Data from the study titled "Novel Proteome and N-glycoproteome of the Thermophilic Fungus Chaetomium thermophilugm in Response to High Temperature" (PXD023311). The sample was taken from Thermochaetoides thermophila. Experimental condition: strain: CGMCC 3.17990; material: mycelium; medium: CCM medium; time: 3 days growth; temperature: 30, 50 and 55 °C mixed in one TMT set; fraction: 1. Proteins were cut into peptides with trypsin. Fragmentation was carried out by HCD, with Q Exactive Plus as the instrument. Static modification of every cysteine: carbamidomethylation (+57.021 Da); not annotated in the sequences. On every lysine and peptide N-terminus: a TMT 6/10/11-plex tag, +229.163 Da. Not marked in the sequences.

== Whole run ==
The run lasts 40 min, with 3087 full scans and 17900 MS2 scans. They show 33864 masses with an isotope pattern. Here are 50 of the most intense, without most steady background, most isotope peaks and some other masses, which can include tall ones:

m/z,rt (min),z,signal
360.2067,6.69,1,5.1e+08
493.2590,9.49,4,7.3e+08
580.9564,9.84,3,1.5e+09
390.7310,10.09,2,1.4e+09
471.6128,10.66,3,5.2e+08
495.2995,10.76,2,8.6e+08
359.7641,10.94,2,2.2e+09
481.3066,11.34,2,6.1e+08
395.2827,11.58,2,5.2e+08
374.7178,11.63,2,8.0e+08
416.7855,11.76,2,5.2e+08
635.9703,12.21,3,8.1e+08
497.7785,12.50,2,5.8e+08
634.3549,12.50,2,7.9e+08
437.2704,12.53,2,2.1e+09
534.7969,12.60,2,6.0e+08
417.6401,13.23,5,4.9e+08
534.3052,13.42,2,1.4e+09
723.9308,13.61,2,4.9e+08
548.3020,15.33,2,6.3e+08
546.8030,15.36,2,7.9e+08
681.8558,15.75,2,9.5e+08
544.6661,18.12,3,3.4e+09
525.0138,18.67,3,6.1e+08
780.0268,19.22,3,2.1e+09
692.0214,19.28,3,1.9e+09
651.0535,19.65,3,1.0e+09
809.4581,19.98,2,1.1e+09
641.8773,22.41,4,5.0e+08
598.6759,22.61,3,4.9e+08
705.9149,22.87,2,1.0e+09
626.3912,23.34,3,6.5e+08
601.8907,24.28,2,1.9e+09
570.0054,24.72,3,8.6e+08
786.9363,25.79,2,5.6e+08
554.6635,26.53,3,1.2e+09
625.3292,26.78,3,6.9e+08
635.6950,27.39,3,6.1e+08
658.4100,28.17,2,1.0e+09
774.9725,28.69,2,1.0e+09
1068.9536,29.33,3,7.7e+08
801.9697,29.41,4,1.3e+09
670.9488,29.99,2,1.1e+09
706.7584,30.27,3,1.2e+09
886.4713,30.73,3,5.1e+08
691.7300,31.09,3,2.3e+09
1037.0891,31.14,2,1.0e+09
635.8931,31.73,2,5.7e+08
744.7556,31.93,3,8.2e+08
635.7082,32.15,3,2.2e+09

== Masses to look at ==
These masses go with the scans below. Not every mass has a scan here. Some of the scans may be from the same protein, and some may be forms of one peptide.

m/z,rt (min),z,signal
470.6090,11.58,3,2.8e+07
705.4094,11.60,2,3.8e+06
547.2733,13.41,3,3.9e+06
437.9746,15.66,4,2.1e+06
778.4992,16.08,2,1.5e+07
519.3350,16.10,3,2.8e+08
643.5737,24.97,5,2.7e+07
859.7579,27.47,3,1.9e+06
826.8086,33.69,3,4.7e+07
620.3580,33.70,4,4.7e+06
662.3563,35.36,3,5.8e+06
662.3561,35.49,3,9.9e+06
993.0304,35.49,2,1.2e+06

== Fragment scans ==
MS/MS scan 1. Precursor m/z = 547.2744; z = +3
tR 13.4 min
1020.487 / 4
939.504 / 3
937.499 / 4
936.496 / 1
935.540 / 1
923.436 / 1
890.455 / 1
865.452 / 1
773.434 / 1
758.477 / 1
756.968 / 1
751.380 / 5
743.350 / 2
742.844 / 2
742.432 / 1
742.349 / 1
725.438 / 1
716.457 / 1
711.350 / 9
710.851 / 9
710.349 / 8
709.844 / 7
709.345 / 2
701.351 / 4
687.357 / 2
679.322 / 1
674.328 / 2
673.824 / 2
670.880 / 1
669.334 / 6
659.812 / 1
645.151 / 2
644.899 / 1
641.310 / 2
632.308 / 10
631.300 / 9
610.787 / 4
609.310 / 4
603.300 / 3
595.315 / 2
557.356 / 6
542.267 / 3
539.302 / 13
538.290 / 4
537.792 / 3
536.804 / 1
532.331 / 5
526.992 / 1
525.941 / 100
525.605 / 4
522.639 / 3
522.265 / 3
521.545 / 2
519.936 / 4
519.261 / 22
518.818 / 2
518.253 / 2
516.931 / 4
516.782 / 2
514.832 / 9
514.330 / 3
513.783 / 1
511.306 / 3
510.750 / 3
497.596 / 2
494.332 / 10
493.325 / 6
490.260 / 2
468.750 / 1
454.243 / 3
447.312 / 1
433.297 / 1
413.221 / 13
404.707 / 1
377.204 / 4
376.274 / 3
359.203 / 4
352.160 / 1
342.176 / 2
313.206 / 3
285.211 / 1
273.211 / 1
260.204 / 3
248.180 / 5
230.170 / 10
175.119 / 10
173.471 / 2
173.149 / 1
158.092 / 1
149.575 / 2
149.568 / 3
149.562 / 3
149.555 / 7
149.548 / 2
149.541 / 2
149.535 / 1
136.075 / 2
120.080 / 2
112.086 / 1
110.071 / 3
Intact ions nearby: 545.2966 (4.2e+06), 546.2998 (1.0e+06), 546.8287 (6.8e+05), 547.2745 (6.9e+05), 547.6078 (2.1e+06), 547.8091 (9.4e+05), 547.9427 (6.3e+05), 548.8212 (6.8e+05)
Proposed sequence: M[Oxidation]PEPDRFYPSR (firm, 99%)
From: Uncharacterized protein (CTHT_0032450, G0S569, Chaetomium thermophilum)
Fragment assignments: 112.086 [immonium R-NH3]; 120.080 [immonium F]; 136.075 [immonium Y]; 158.092 [y1-NH3]; 175.119 [y1]; 230.170 [tag ion]; 342.176 [y3-NH3]; 359.203 [y3]; 377.204 [b1]; 404.707 [y6-NH3++]; 413.221 [y6++]; 510.750 [y8-NH3++]; 519.261 [y8++]; 522.265 [y4]; 525.941 [prec-CH4SO+++]; 539.302 [b3-CH4SO]; 603.300 [b3]; 632.308 [y10++]; 641.310 [b8++]; 669.334 [y5]; 679.322 [internal-PDRFY]; 742.349 [internal-PEPDRF]; 751.380 [b5-CH4SO]; 923.436 [y7-NH3]; 1020.487 [y8-NH3]

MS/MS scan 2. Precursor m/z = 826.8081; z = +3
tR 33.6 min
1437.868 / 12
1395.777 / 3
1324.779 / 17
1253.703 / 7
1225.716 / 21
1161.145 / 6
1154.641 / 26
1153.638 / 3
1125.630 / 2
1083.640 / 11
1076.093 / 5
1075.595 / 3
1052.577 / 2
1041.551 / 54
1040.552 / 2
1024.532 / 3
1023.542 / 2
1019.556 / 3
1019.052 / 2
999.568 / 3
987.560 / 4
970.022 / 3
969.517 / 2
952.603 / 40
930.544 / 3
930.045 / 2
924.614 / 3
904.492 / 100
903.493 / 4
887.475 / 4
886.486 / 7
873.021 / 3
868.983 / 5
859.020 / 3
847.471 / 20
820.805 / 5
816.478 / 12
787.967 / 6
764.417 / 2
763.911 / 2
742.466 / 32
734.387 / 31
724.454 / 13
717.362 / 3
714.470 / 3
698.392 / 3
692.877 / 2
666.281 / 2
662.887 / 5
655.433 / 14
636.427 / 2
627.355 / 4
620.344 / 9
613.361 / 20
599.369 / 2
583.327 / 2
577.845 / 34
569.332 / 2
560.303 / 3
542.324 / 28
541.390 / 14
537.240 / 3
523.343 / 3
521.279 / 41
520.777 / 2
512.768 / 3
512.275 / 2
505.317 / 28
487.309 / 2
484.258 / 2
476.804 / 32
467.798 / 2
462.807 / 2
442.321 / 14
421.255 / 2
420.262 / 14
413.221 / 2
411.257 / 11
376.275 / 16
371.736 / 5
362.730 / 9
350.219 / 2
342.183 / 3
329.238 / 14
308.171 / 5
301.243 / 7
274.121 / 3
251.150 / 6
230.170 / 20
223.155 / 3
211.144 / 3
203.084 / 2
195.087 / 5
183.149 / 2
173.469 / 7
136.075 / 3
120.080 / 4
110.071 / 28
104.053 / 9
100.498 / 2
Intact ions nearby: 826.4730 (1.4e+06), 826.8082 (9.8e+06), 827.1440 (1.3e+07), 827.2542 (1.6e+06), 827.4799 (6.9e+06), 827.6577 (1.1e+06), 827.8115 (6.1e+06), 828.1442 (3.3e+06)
Proposed sequence: VIVNSPLMAAVLHGINDEK (firm, 99%)
From: Putative mRNA transport regulator (Mtr10) protein (CTHT_0038270, G0S8J1, Chaetomium thermophilum)
Fragment assignments: 104.053 [immonium M]; 110.071 [immonium H]; 183.149 [internal-PL-CO]; 195.087 [internal-HG]; 203.084 [internal-MA]; 211.144 [internal-PL]; 223.155 [internal-LH-CO]; 230.170 [tag ion]; 251.150 [internal-LH]; 274.121 [internal-MAA]; 301.243 [a1]; 308.171 [internal-LHG]; 329.238 [b1]; 342.183 [internal-PLM]; 350.219 [internal-VLH]; 376.275 [y1]; 413.221 [internal-PLMA]; 421.255 [internal-AVLH]; 442.321 [b2]; 484.258 [internal-PLMAA]; 487.309 [y2-H2O]; 505.317 [y2]; 512.275 [y7-H2O++]; 512.768 [y7-NH3++]; 521.279 [y7++]; 541.390 [b3]; 583.327 [internal-PLMAAV]; 620.344 [y3]; 627.355 [y9++]; 655.433 [b4]; 698.392 [y11++]; 714.470 [a5]; 717.362 [y4-NH3]; 724.454 [b5-H2O]; 734.387 [y4]; 742.466 [b5]; 763.911 [y12++]; 764.417 [y12++ M+1]; 787.967 [b13++]; 816.478 [b14++]; 820.805 [prec-H2O+++]; 847.471 [y5]; 868.983 [y14++]; 873.021 [b15++]; 886.486 [y6-H2O]; 903.493 [y15-H2O++]; 904.492 [y6]; 930.045 [b16++]; 930.544 [b16++ M+1]; 952.603 [b7]; 969.517 [y16++]; 970.022 [y16++ M+1]; 987.560 [b17++]; 1019.052 [y17++]; 1019.556 [y17++ M+1]; 1023.542 [y7-H2O]; 1024.532 [y7-NH3]; 1041.551 [y7]; 1075.595 [y18++]; 1076.093 [y18++ M+1]; 1083.640 [b8]; 1154.641 [y8]; 1225.716 [b10]; 1253.703 [y9]; 1324.779 [b11]; 1395.777 [y11]; 1437.868 [b12]

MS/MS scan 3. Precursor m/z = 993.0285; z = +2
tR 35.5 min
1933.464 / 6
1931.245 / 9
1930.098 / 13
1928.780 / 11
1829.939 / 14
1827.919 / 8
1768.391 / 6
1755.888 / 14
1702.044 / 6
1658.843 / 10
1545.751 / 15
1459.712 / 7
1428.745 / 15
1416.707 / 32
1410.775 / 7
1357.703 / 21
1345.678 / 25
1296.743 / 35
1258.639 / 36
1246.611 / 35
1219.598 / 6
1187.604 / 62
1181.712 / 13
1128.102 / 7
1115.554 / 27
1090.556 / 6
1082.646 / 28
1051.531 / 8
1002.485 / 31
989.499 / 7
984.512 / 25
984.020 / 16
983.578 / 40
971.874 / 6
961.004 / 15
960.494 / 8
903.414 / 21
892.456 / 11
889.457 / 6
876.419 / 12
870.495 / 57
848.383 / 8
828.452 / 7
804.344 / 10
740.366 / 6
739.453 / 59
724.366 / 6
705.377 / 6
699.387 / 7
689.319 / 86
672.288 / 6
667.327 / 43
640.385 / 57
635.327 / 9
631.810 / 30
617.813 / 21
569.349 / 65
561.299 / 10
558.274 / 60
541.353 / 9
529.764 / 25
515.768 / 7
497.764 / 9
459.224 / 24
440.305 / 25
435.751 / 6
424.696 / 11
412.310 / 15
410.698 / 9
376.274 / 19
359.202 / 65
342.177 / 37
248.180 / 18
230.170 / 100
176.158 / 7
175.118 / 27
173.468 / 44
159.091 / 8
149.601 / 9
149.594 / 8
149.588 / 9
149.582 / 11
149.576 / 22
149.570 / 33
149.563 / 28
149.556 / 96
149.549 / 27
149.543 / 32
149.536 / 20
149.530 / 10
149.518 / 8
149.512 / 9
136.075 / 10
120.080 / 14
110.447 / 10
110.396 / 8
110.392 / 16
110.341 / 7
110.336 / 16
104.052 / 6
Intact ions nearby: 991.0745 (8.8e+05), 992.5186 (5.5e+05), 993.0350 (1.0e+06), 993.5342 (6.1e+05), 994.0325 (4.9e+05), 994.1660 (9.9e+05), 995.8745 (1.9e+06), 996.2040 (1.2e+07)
Proposed sequence: PLEAVMIVVDNSEPSR (firm, 99%)
From: 26S proteasome regulatory subunit-like protein (CTHT_0003230, G0RZK0, Chaetomium thermophilum)
Fragment assignments: 104.052 [immonium M]; 175.118 [y1]; 230.170 [tag ion]; 342.177 [y3-NH3]; 359.202 [y3]; 412.310 [a2]; 440.305 [b2]; 541.353 [a3]; 569.349 [b3]; 640.385 [b4]; 672.288 [y6-NH3]; 689.319 [y6]; 739.453 [b5]; 804.344 [y7]; 870.495 [b6]; 903.414 [y8]; 983.578 [b7]; 984.020 [prec-H2O++]; 984.512 [prec-NH3++]; 1002.485 [y9]; 1082.646 [b8]; 1181.712 [b9]; 1246.611 [y11]; 1296.743 [b10]; 1345.678 [y12]; 1410.775 [b11]; 1416.707 [y13]; 1545.751 [y14]; 1658.843 [y15]

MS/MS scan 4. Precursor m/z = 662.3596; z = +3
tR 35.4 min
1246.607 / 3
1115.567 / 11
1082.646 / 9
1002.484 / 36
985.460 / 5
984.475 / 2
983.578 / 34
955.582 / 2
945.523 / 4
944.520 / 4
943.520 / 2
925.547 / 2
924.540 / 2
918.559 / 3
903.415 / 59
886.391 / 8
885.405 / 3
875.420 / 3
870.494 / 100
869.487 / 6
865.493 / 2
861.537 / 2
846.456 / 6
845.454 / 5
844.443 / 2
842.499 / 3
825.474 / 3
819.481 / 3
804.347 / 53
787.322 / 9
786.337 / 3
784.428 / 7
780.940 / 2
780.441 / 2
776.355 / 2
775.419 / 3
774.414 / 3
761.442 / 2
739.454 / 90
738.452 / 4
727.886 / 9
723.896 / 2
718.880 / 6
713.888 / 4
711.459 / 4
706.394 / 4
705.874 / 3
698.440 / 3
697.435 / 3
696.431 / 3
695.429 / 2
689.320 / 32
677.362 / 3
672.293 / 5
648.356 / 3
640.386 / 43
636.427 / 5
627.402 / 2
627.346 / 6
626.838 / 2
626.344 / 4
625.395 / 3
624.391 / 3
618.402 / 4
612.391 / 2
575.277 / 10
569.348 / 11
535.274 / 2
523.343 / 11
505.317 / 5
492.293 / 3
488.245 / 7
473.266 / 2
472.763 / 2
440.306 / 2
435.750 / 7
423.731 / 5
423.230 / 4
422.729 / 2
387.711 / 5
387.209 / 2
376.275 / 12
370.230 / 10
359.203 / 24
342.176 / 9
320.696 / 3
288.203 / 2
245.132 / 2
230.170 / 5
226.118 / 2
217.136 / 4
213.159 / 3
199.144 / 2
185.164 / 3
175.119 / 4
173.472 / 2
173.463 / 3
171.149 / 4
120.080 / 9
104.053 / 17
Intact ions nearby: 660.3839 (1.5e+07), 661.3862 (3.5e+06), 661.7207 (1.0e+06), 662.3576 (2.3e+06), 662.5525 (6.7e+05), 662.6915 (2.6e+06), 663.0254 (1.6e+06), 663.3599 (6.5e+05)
The same neutral mass as scan 3, in a different charge state and at about the same time. The peaks in common include scan 3's b8, y1, y3, y6, y7, y8, y9 and y11.
Proposed sequence: PLEAVMIVVDNSEPSR (good, 90%)
From: 26S proteasome regulatory subunit-like protein (CTHT_0003230, G0RZK0, Chaetomium thermophilum)
Fragment assignments: 104.053 [immonium M]; 171.149 [internal-VV-CO]; 175.119 [y1]; 185.164 [internal-IV-CO]; 199.144 [internal-VV]; 213.159 [internal-IV]; 217.136 [internal-MI-CO]; 230.170 [tag ion]; 245.132 [internal-MI]; 342.176 [y3-NH3]; 359.203 [y3]; 440.306 [b2]; 488.245 [y4]; 569.348 [b3]; 575.277 [y5]; 612.391 [a4]; 640.386 [b4]; 672.293 [y6-NH3]; 689.320 [y6]; 711.459 [a5]; 739.454 [b5]; 786.337 [y7-H2O]; 787.322 [y7-NH3]; 804.347 [y7]; 842.499 [a6]; 870.494 [b6]; 885.405 [y8-H2O]; 886.391 [y8-NH3]; 903.415 [y8]; 955.582 [a7]; 983.578 [b7]; 984.475 [y9-H2O]; 985.460 [y9-NH3]; 1002.484 [y9]; 1082.646 [b8]; 1115.567 [y10]; 1246.607 [y11]

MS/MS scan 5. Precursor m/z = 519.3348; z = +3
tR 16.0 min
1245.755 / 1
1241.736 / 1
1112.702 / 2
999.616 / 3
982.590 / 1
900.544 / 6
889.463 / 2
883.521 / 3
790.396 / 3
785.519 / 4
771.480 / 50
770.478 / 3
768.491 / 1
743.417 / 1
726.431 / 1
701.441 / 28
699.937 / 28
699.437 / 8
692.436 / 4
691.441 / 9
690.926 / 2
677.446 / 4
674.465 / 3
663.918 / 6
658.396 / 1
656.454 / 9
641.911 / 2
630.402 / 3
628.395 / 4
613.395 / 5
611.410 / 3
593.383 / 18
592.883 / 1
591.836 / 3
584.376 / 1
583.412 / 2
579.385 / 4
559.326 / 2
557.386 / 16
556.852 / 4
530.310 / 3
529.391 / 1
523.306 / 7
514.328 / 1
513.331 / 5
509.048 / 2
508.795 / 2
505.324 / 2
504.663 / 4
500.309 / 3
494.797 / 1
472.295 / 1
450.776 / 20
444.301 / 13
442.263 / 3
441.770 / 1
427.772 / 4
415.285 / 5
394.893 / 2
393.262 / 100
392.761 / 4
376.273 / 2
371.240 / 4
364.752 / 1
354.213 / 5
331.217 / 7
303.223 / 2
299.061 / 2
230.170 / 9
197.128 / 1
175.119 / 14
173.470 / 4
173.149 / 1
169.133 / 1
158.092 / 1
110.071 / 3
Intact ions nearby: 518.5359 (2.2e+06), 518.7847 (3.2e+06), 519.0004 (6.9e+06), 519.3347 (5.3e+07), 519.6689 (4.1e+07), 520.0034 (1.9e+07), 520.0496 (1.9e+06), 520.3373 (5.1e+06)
Proposed sequence: TIIVN[Deamidated]GKPVR (firm, 99%)
From: Putative GTP binding protein (CTHT_0001700, G0RZ49, Chaetomium thermophilum)
Fragment assignments: 158.092 [y1-NH3]; 169.133 [internal-PV-CO]; 175.119 [y1]; 197.128 [internal-PV]; 230.170 [tag ion]; 303.223 [a1]; 331.217 [b1]; 354.213 [y3-NH3]; 364.752 [y4++]; 371.240 [y3]; 393.262 [y5++]; 415.285 [internal-GK]; 442.263 [y6-NH3++]; 444.301 [b2]; 450.776 [y6++]; 500.309 [y7++]; 513.331 [prec-H2O+++]; 529.391 [a3]; 530.310 [internal-N[Deamidated]GK]; 556.852 [y8++]; 557.386 [b3]; 584.376 [b7-H2O++]; 593.383 [b7++]; 611.410 [internal-GKPV]; 613.395 [y9++]; 641.911 [b8++]; 656.454 [b4]; 691.441 [b9++]; 768.491 [y5-NH3]; 771.480 [b5]; 785.519 [y5]; 883.521 [y6-NH3]; 900.544 [y6]; 982.590 [y7-NH3]; 999.616 [y7]; 1112.702 [y8]

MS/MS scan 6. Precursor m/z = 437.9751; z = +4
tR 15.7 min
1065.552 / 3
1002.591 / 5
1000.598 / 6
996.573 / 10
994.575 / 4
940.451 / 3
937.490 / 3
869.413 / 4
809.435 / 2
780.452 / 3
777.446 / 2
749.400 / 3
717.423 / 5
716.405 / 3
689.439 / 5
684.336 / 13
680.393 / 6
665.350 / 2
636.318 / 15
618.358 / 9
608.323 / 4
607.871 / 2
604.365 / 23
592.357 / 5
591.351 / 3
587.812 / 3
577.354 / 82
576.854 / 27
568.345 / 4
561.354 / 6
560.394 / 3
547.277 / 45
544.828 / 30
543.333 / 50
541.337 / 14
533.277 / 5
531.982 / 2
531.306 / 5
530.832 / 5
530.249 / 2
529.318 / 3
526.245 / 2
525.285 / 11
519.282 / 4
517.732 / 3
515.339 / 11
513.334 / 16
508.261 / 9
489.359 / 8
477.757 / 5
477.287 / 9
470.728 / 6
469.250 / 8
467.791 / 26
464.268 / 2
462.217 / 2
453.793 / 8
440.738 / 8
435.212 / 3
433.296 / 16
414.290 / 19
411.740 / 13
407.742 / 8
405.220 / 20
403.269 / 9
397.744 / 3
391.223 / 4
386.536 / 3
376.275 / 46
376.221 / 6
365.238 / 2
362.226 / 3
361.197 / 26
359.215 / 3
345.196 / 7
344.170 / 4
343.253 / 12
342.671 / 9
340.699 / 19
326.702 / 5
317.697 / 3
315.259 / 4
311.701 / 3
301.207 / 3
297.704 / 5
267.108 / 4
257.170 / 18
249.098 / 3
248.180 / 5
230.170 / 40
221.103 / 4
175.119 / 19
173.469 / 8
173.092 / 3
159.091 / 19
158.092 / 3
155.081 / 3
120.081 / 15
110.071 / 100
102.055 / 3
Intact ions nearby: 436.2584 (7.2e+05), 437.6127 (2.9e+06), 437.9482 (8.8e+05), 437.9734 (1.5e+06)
Proposed sequence: IAEHEAGQHWWR (firm, 99%)
From: UDENN domain-containing protein (CTHT_0070120, G0SHI3, Chaetomium thermophilum)
Fragment assignments: 102.055 [immonium E]; 110.071 [immonium H]; 158.092 [y1-NH3]; 159.091 [immonium W]; 175.119 [y1]; 230.170 [tag ion]; 249.098 [internal-EH-H2O]; 267.108 [internal-EH]; 315.259 [a1]; 340.699 [b4++]; 342.671 [y4++]; 343.253 [b1]; 344.170 [y2-NH3]; 361.197 [y2]; 405.220 [b5++]; 414.290 [b2]; 435.212 [y6++]; 440.738 [b6++]; 462.217 [y7-NH3++]; 469.250 [b7++]; 470.728 [y7++]; 515.339 [a3]; 526.245 [y8-H2O++]; 530.249 [y3-NH3]; 533.277 [b8++]; 543.333 [b3]; 547.277 [y3]; 680.393 [b4]; 684.336 [y4]; 809.435 [b5]; 869.413 [y6]; 937.490 [b7]; 940.451 [y7]; 1065.552 [b8]

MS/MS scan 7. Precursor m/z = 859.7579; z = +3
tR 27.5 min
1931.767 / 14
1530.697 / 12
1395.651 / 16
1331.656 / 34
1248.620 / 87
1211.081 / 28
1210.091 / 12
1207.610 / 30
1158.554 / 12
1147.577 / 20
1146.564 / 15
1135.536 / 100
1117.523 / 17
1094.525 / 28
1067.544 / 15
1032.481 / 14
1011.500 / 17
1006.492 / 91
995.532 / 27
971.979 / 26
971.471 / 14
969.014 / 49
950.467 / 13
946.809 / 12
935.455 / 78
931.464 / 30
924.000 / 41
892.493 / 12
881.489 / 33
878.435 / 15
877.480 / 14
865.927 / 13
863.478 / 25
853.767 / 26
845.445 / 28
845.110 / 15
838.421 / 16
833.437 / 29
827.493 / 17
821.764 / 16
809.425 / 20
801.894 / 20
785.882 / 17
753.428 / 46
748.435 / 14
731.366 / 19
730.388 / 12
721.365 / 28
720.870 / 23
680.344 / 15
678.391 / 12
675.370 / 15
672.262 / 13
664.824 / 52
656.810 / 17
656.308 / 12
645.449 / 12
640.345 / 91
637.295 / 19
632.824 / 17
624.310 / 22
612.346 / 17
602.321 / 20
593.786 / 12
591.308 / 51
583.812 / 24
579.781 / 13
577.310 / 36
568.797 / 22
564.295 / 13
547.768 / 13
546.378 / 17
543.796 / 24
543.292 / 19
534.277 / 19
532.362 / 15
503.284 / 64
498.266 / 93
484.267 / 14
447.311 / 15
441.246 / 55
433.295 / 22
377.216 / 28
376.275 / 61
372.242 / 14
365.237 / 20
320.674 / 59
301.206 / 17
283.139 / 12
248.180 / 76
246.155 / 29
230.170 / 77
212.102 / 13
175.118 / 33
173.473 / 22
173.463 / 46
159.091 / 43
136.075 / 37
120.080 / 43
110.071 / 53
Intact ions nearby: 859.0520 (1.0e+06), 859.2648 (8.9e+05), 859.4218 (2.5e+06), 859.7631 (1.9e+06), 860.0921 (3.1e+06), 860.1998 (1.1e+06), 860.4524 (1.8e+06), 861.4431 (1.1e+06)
Proposed sequence: AAMHLQNWM[Oxidation]IEAGFEQVEAR selected as M+1 (firm, 99%)
From: S-adenosyl-L-methionine-dependent methyltransferase (CTHT_0029470, G0S859, Chaetomium thermophilum)
Fragment assignments: 110.071 [immonium H]; 120.080 [immonium F]; 159.091 [immonium W]; 175.118 [y1]; 230.170 [tag ion]; 246.155 [y2]; 301.206 [b1]; 320.674 [b4++]; 372.242 [b2]; 377.216 [b5++]; 441.246 [b6++]; 498.266 [b7++]; 503.284 [b3]; 591.308 [b8++]; 602.321 [y5]; 612.346 [a4]; 640.345 [b4]; 656.308 [b9-NH3++]; 656.810 [b9-NH3++ M+1]; 664.824 [b9++]; 721.365 [b10++]; 731.366 [y6]; 753.428 [b5]; 785.882 [b11++]; 863.478 [b6-H2O]; 878.435 [y7]; 881.489 [b6]; 935.455 [y8]; 995.532 [b7]; 1006.492 [y9]; 1117.523 [y10-H2O]; 1135.536 [y10]; 1248.620 [y11]; 1331.656 [y12-CH4SO]; 1395.651 [y12]

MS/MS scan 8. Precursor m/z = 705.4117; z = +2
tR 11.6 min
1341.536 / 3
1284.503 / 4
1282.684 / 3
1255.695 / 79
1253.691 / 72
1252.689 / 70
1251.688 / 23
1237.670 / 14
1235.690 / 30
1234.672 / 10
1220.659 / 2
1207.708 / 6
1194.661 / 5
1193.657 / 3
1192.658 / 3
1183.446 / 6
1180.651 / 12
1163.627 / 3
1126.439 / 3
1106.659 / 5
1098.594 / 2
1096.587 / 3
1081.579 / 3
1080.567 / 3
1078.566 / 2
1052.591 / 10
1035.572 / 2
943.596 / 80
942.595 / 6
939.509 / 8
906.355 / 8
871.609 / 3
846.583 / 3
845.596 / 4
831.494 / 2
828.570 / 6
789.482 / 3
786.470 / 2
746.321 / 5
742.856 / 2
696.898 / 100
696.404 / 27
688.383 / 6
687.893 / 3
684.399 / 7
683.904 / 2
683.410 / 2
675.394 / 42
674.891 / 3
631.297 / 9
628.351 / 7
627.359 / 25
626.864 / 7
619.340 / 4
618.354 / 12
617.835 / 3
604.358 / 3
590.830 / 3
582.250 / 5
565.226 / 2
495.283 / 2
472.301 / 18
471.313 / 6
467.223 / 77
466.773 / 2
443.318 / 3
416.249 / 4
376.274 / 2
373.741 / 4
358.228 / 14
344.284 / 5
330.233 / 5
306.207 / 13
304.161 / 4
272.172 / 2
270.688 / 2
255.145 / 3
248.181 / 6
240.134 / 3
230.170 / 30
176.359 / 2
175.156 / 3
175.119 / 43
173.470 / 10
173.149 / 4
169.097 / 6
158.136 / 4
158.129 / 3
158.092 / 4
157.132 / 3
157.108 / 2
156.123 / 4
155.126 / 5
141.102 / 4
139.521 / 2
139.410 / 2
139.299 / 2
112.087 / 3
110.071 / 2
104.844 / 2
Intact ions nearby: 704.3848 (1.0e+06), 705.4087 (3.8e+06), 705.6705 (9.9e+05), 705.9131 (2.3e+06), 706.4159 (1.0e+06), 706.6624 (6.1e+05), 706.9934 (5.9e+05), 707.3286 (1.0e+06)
Proposed sequence: QIKDYER (firm, 99%)
From: Uncharacterized protein (CTHT_0032450, G0S569, Chaetomium thermophilum)
Fragment assignments: 112.087 [immonium R-NH3]; 157.108 [y1-H2O]; 158.092 [y1-NH3]; 175.119 [y1]; 230.170 [tag ion]; 304.161 [y2]; 330.233 [a1]; 358.228 [b1]; 443.318 [a2]; 467.223 [y3]; 471.313 [b2]; 472.301 [b4++]; 565.226 [y4-NH3]; 582.250 [y4]; 618.354 [b6++]; 696.404 [prec-H2O++]; 696.898 [prec-NH3++]; 828.570 [b3]; 939.509 [y5]; 943.596 [b4]; 1035.572 [y6-NH3]; 1052.591 [y6]; 1106.659 [b5]; 1207.708 [a6]; 1235.690 [b6]

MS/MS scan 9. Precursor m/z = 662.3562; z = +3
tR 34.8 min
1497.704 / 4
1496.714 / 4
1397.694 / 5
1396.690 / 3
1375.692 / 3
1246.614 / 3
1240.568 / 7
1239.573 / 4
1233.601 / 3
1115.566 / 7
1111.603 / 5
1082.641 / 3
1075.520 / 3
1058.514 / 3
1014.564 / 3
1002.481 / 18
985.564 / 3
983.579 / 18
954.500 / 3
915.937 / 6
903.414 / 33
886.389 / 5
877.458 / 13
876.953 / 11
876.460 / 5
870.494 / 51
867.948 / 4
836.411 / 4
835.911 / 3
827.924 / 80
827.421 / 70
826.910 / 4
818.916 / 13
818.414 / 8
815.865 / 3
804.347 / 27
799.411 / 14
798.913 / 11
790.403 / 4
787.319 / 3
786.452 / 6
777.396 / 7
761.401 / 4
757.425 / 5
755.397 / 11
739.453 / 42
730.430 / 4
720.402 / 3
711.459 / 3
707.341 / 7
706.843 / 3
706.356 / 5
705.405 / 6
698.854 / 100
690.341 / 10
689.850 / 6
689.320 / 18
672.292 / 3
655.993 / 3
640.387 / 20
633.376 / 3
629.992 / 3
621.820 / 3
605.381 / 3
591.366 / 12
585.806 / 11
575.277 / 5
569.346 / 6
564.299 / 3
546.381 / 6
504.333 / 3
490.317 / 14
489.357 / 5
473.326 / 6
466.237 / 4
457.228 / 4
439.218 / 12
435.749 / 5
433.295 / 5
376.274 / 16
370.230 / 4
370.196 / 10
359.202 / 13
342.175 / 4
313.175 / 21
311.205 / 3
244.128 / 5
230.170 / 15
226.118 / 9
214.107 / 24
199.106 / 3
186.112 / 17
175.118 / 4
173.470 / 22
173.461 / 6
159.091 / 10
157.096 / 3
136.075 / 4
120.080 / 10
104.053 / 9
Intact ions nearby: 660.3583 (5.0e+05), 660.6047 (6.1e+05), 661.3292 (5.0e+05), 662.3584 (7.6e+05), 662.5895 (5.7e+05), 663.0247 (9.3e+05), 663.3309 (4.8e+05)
The same neutral mass as scan 3, at another charge. Shared peaks include scan 3's b8, y1, y3, y6, y7, y8, y9 and y11.
Proposed sequence: PLEAVMIVVDNSEPSR (firm, 99%)
From: 26S proteasome regulatory subunit-like protein (CTHT_0003230, G0RZK0, Chaetomium thermophilum)
Fragment assignments: 104.053 [immonium M]; 175.118 [y1]; 230.170 [tag ion]; 342.175 [y3-NH3]; 359.202 [y3]; 569.346 [b3]; 575.277 [y5]; 640.387 [b4]; 672.292 [y6-NH3]; 689.320 [y6]; 711.459 [a5]; 739.453 [b5]; 787.319 [y7-NH3]; 804.347 [y7]; 870.494 [b6]; 886.389 [y8-NH3]; 903.414 [y8]; 983.579 [b7]; 1002.481 [y9]; 1082.641 [b8]; 1115.566 [y10]; 1246.614 [y11]

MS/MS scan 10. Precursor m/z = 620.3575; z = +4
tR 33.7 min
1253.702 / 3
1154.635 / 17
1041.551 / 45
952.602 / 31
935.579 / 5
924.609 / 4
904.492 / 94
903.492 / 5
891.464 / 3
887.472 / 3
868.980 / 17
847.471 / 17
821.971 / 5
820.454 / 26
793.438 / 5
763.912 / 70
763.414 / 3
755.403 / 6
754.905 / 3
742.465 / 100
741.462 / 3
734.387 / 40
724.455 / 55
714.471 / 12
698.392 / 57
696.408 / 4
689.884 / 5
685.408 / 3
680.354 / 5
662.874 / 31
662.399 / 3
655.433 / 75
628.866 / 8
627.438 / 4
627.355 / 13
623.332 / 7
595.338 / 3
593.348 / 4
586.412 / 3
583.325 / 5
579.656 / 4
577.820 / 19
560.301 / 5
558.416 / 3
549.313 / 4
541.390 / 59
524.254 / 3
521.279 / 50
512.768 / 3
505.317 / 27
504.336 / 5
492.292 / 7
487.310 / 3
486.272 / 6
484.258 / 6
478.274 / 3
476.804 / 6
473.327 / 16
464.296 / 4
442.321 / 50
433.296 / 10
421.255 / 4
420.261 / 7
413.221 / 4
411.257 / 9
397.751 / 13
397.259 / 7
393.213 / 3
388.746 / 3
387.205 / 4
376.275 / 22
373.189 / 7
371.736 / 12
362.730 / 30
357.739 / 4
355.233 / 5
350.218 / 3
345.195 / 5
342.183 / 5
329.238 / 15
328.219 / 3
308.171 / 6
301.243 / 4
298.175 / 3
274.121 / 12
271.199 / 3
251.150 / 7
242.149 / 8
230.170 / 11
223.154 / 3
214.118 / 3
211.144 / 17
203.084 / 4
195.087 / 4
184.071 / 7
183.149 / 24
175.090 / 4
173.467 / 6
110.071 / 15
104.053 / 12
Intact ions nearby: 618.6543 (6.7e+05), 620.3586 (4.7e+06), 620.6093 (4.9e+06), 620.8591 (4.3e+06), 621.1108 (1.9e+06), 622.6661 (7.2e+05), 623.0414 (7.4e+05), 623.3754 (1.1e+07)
The same neutral mass as scan 2, at another charge and at about the same time. The peaks in common include that scan's y7, y7++, y8, y9, y9++, y11++, y12++ and y14++.
Proposed sequence: VIVNSPLMAAVLHGINDEK (firm, 99%)
From: Putative mRNA transport regulator (Mtr10) protein (CTHT_0038270, G0S8J1, Chaetomium thermophilum)
Fragment assignments: 104.053 [immonium M]; 110.071 [immonium H]; 175.090 [internal-MA-CO]; 183.149 [internal-PL-CO]; 195.087 [internal-HG]; 203.084 [internal-MA]; 211.144 [internal-PL]; 214.118 [internal-VN]; 223.154 [internal-LH-CO]; 230.170 [tag ion]; 242.149 [internal-AAV]; 251.150 [internal-LH]; 274.121 [internal-MAA]; 298.175 [internal-SPL]; 301.243 [a1]; 308.171 [internal-LHG]; 329.238 [b1]; 342.183 [internal-PLM]; 350.218 [internal-VLH]; 355.233 [internal-AAVL]; 373.189 [internal-MAAV]; 376.275 [y1]; 387.205 [internal-LMAA]; 413.221 [internal-PLMA]; 421.255 [internal-AVLH]; 442.321 [b2]; 484.258 [internal-PLMAA]; 487.310 [y2-H2O]; 505.317 [y2]; 512.768 [y7-NH3++]; 521.279 [y7++]; 541.390 [b3]; 577.820 [y8++]; 579.656 [y14+++]; 583.325 [internal-PLMAAV]; 627.355 [y9++]; 627.438 [a4]; 655.433 [b4]; 662.874 [y10++]; 689.884 [y11-NH3++]; 698.392 [y11++]; 714.471 [a5]; 724.455 [b5-H2O]; 734.387 [y4]; 742.465 [b5]; 754.905 [y12-H2O++]; 755.403 [y12-NH3++]; 763.912 [y12++]; 820.454 [y13++]; 847.471 [y5]; 868.980 [y14++]; 887.472 [y6-NH3]; 903.492 [y15-H2O++]; 904.492 [y6]; 924.609 [a7]; 935.579 [b7-NH3]; 952.602 [b7]; 1041.551 [y7]; 1154.635 [y8]; 1253.702 [y9]

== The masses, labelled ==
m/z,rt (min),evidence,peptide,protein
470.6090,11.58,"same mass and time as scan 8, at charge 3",QIKDYER,Uncharacterized protein (G0S569)
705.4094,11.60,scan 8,QIKDYER,Uncharacterized protein (G0S569)
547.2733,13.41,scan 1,M[Oxidation]PEPDRFYPSR,Uncharacterized protein (G0S569)
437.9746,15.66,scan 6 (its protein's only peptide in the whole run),IAEHEAGQHWWR,UDENN domain-containing protein (G0SHI3) (rests on one peptide)
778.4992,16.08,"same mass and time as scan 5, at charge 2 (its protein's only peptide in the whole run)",TIIVN[Deamidated]GKPVR,Putative GTP binding protein (G0RZ49) (rests on one peptide)
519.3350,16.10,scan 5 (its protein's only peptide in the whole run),TIIVN[Deamidated]GKPVR,Putative GTP binding protein (G0RZ49) (rests on one peptide)
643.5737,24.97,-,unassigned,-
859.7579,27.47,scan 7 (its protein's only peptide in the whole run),AAMHLQNWM[Oxidation]IEAGFEQVEAR selected as M+1,S-adenosyl-L-methionine-dependent methyltransferase (G0S859) (rests on one peptide)
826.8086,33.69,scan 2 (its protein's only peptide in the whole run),VIVNSPLMAAVLHGINDEK,Putative mRNA transport regulator (Mtr10) protein (G0S8J1) (rests on one peptide)
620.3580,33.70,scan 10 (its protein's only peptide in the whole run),VIVNSPLMAAVLHGINDEK,Putative mRNA transport regulator (Mtr10) protein (G0S8J1) (rests on one peptide)
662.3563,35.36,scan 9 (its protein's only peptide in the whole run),PLEAVMIVVDNSEPSR,26S proteasome regulatory subunit-like protein (G0RZK0) (rests on one peptide)
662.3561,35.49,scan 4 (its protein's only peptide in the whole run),PLEAVMIVVDNSEPSR,26S proteasome regulatory subunit-like protein (G0RZK0) (rests on one peptide)
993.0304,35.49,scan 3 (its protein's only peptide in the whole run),PLEAVMIVVDNSEPSR,26S proteasome regulatory subunit-like protein (G0RZK0) (rests on one peptide)

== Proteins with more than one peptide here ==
- Scans 1 and 8: 2 peptides of Uncharacterized protein (CTHT_0032450, G0S569, Chaetomium thermophilum). These scans cover residues 58-68 and 73-79 of its 93 residues.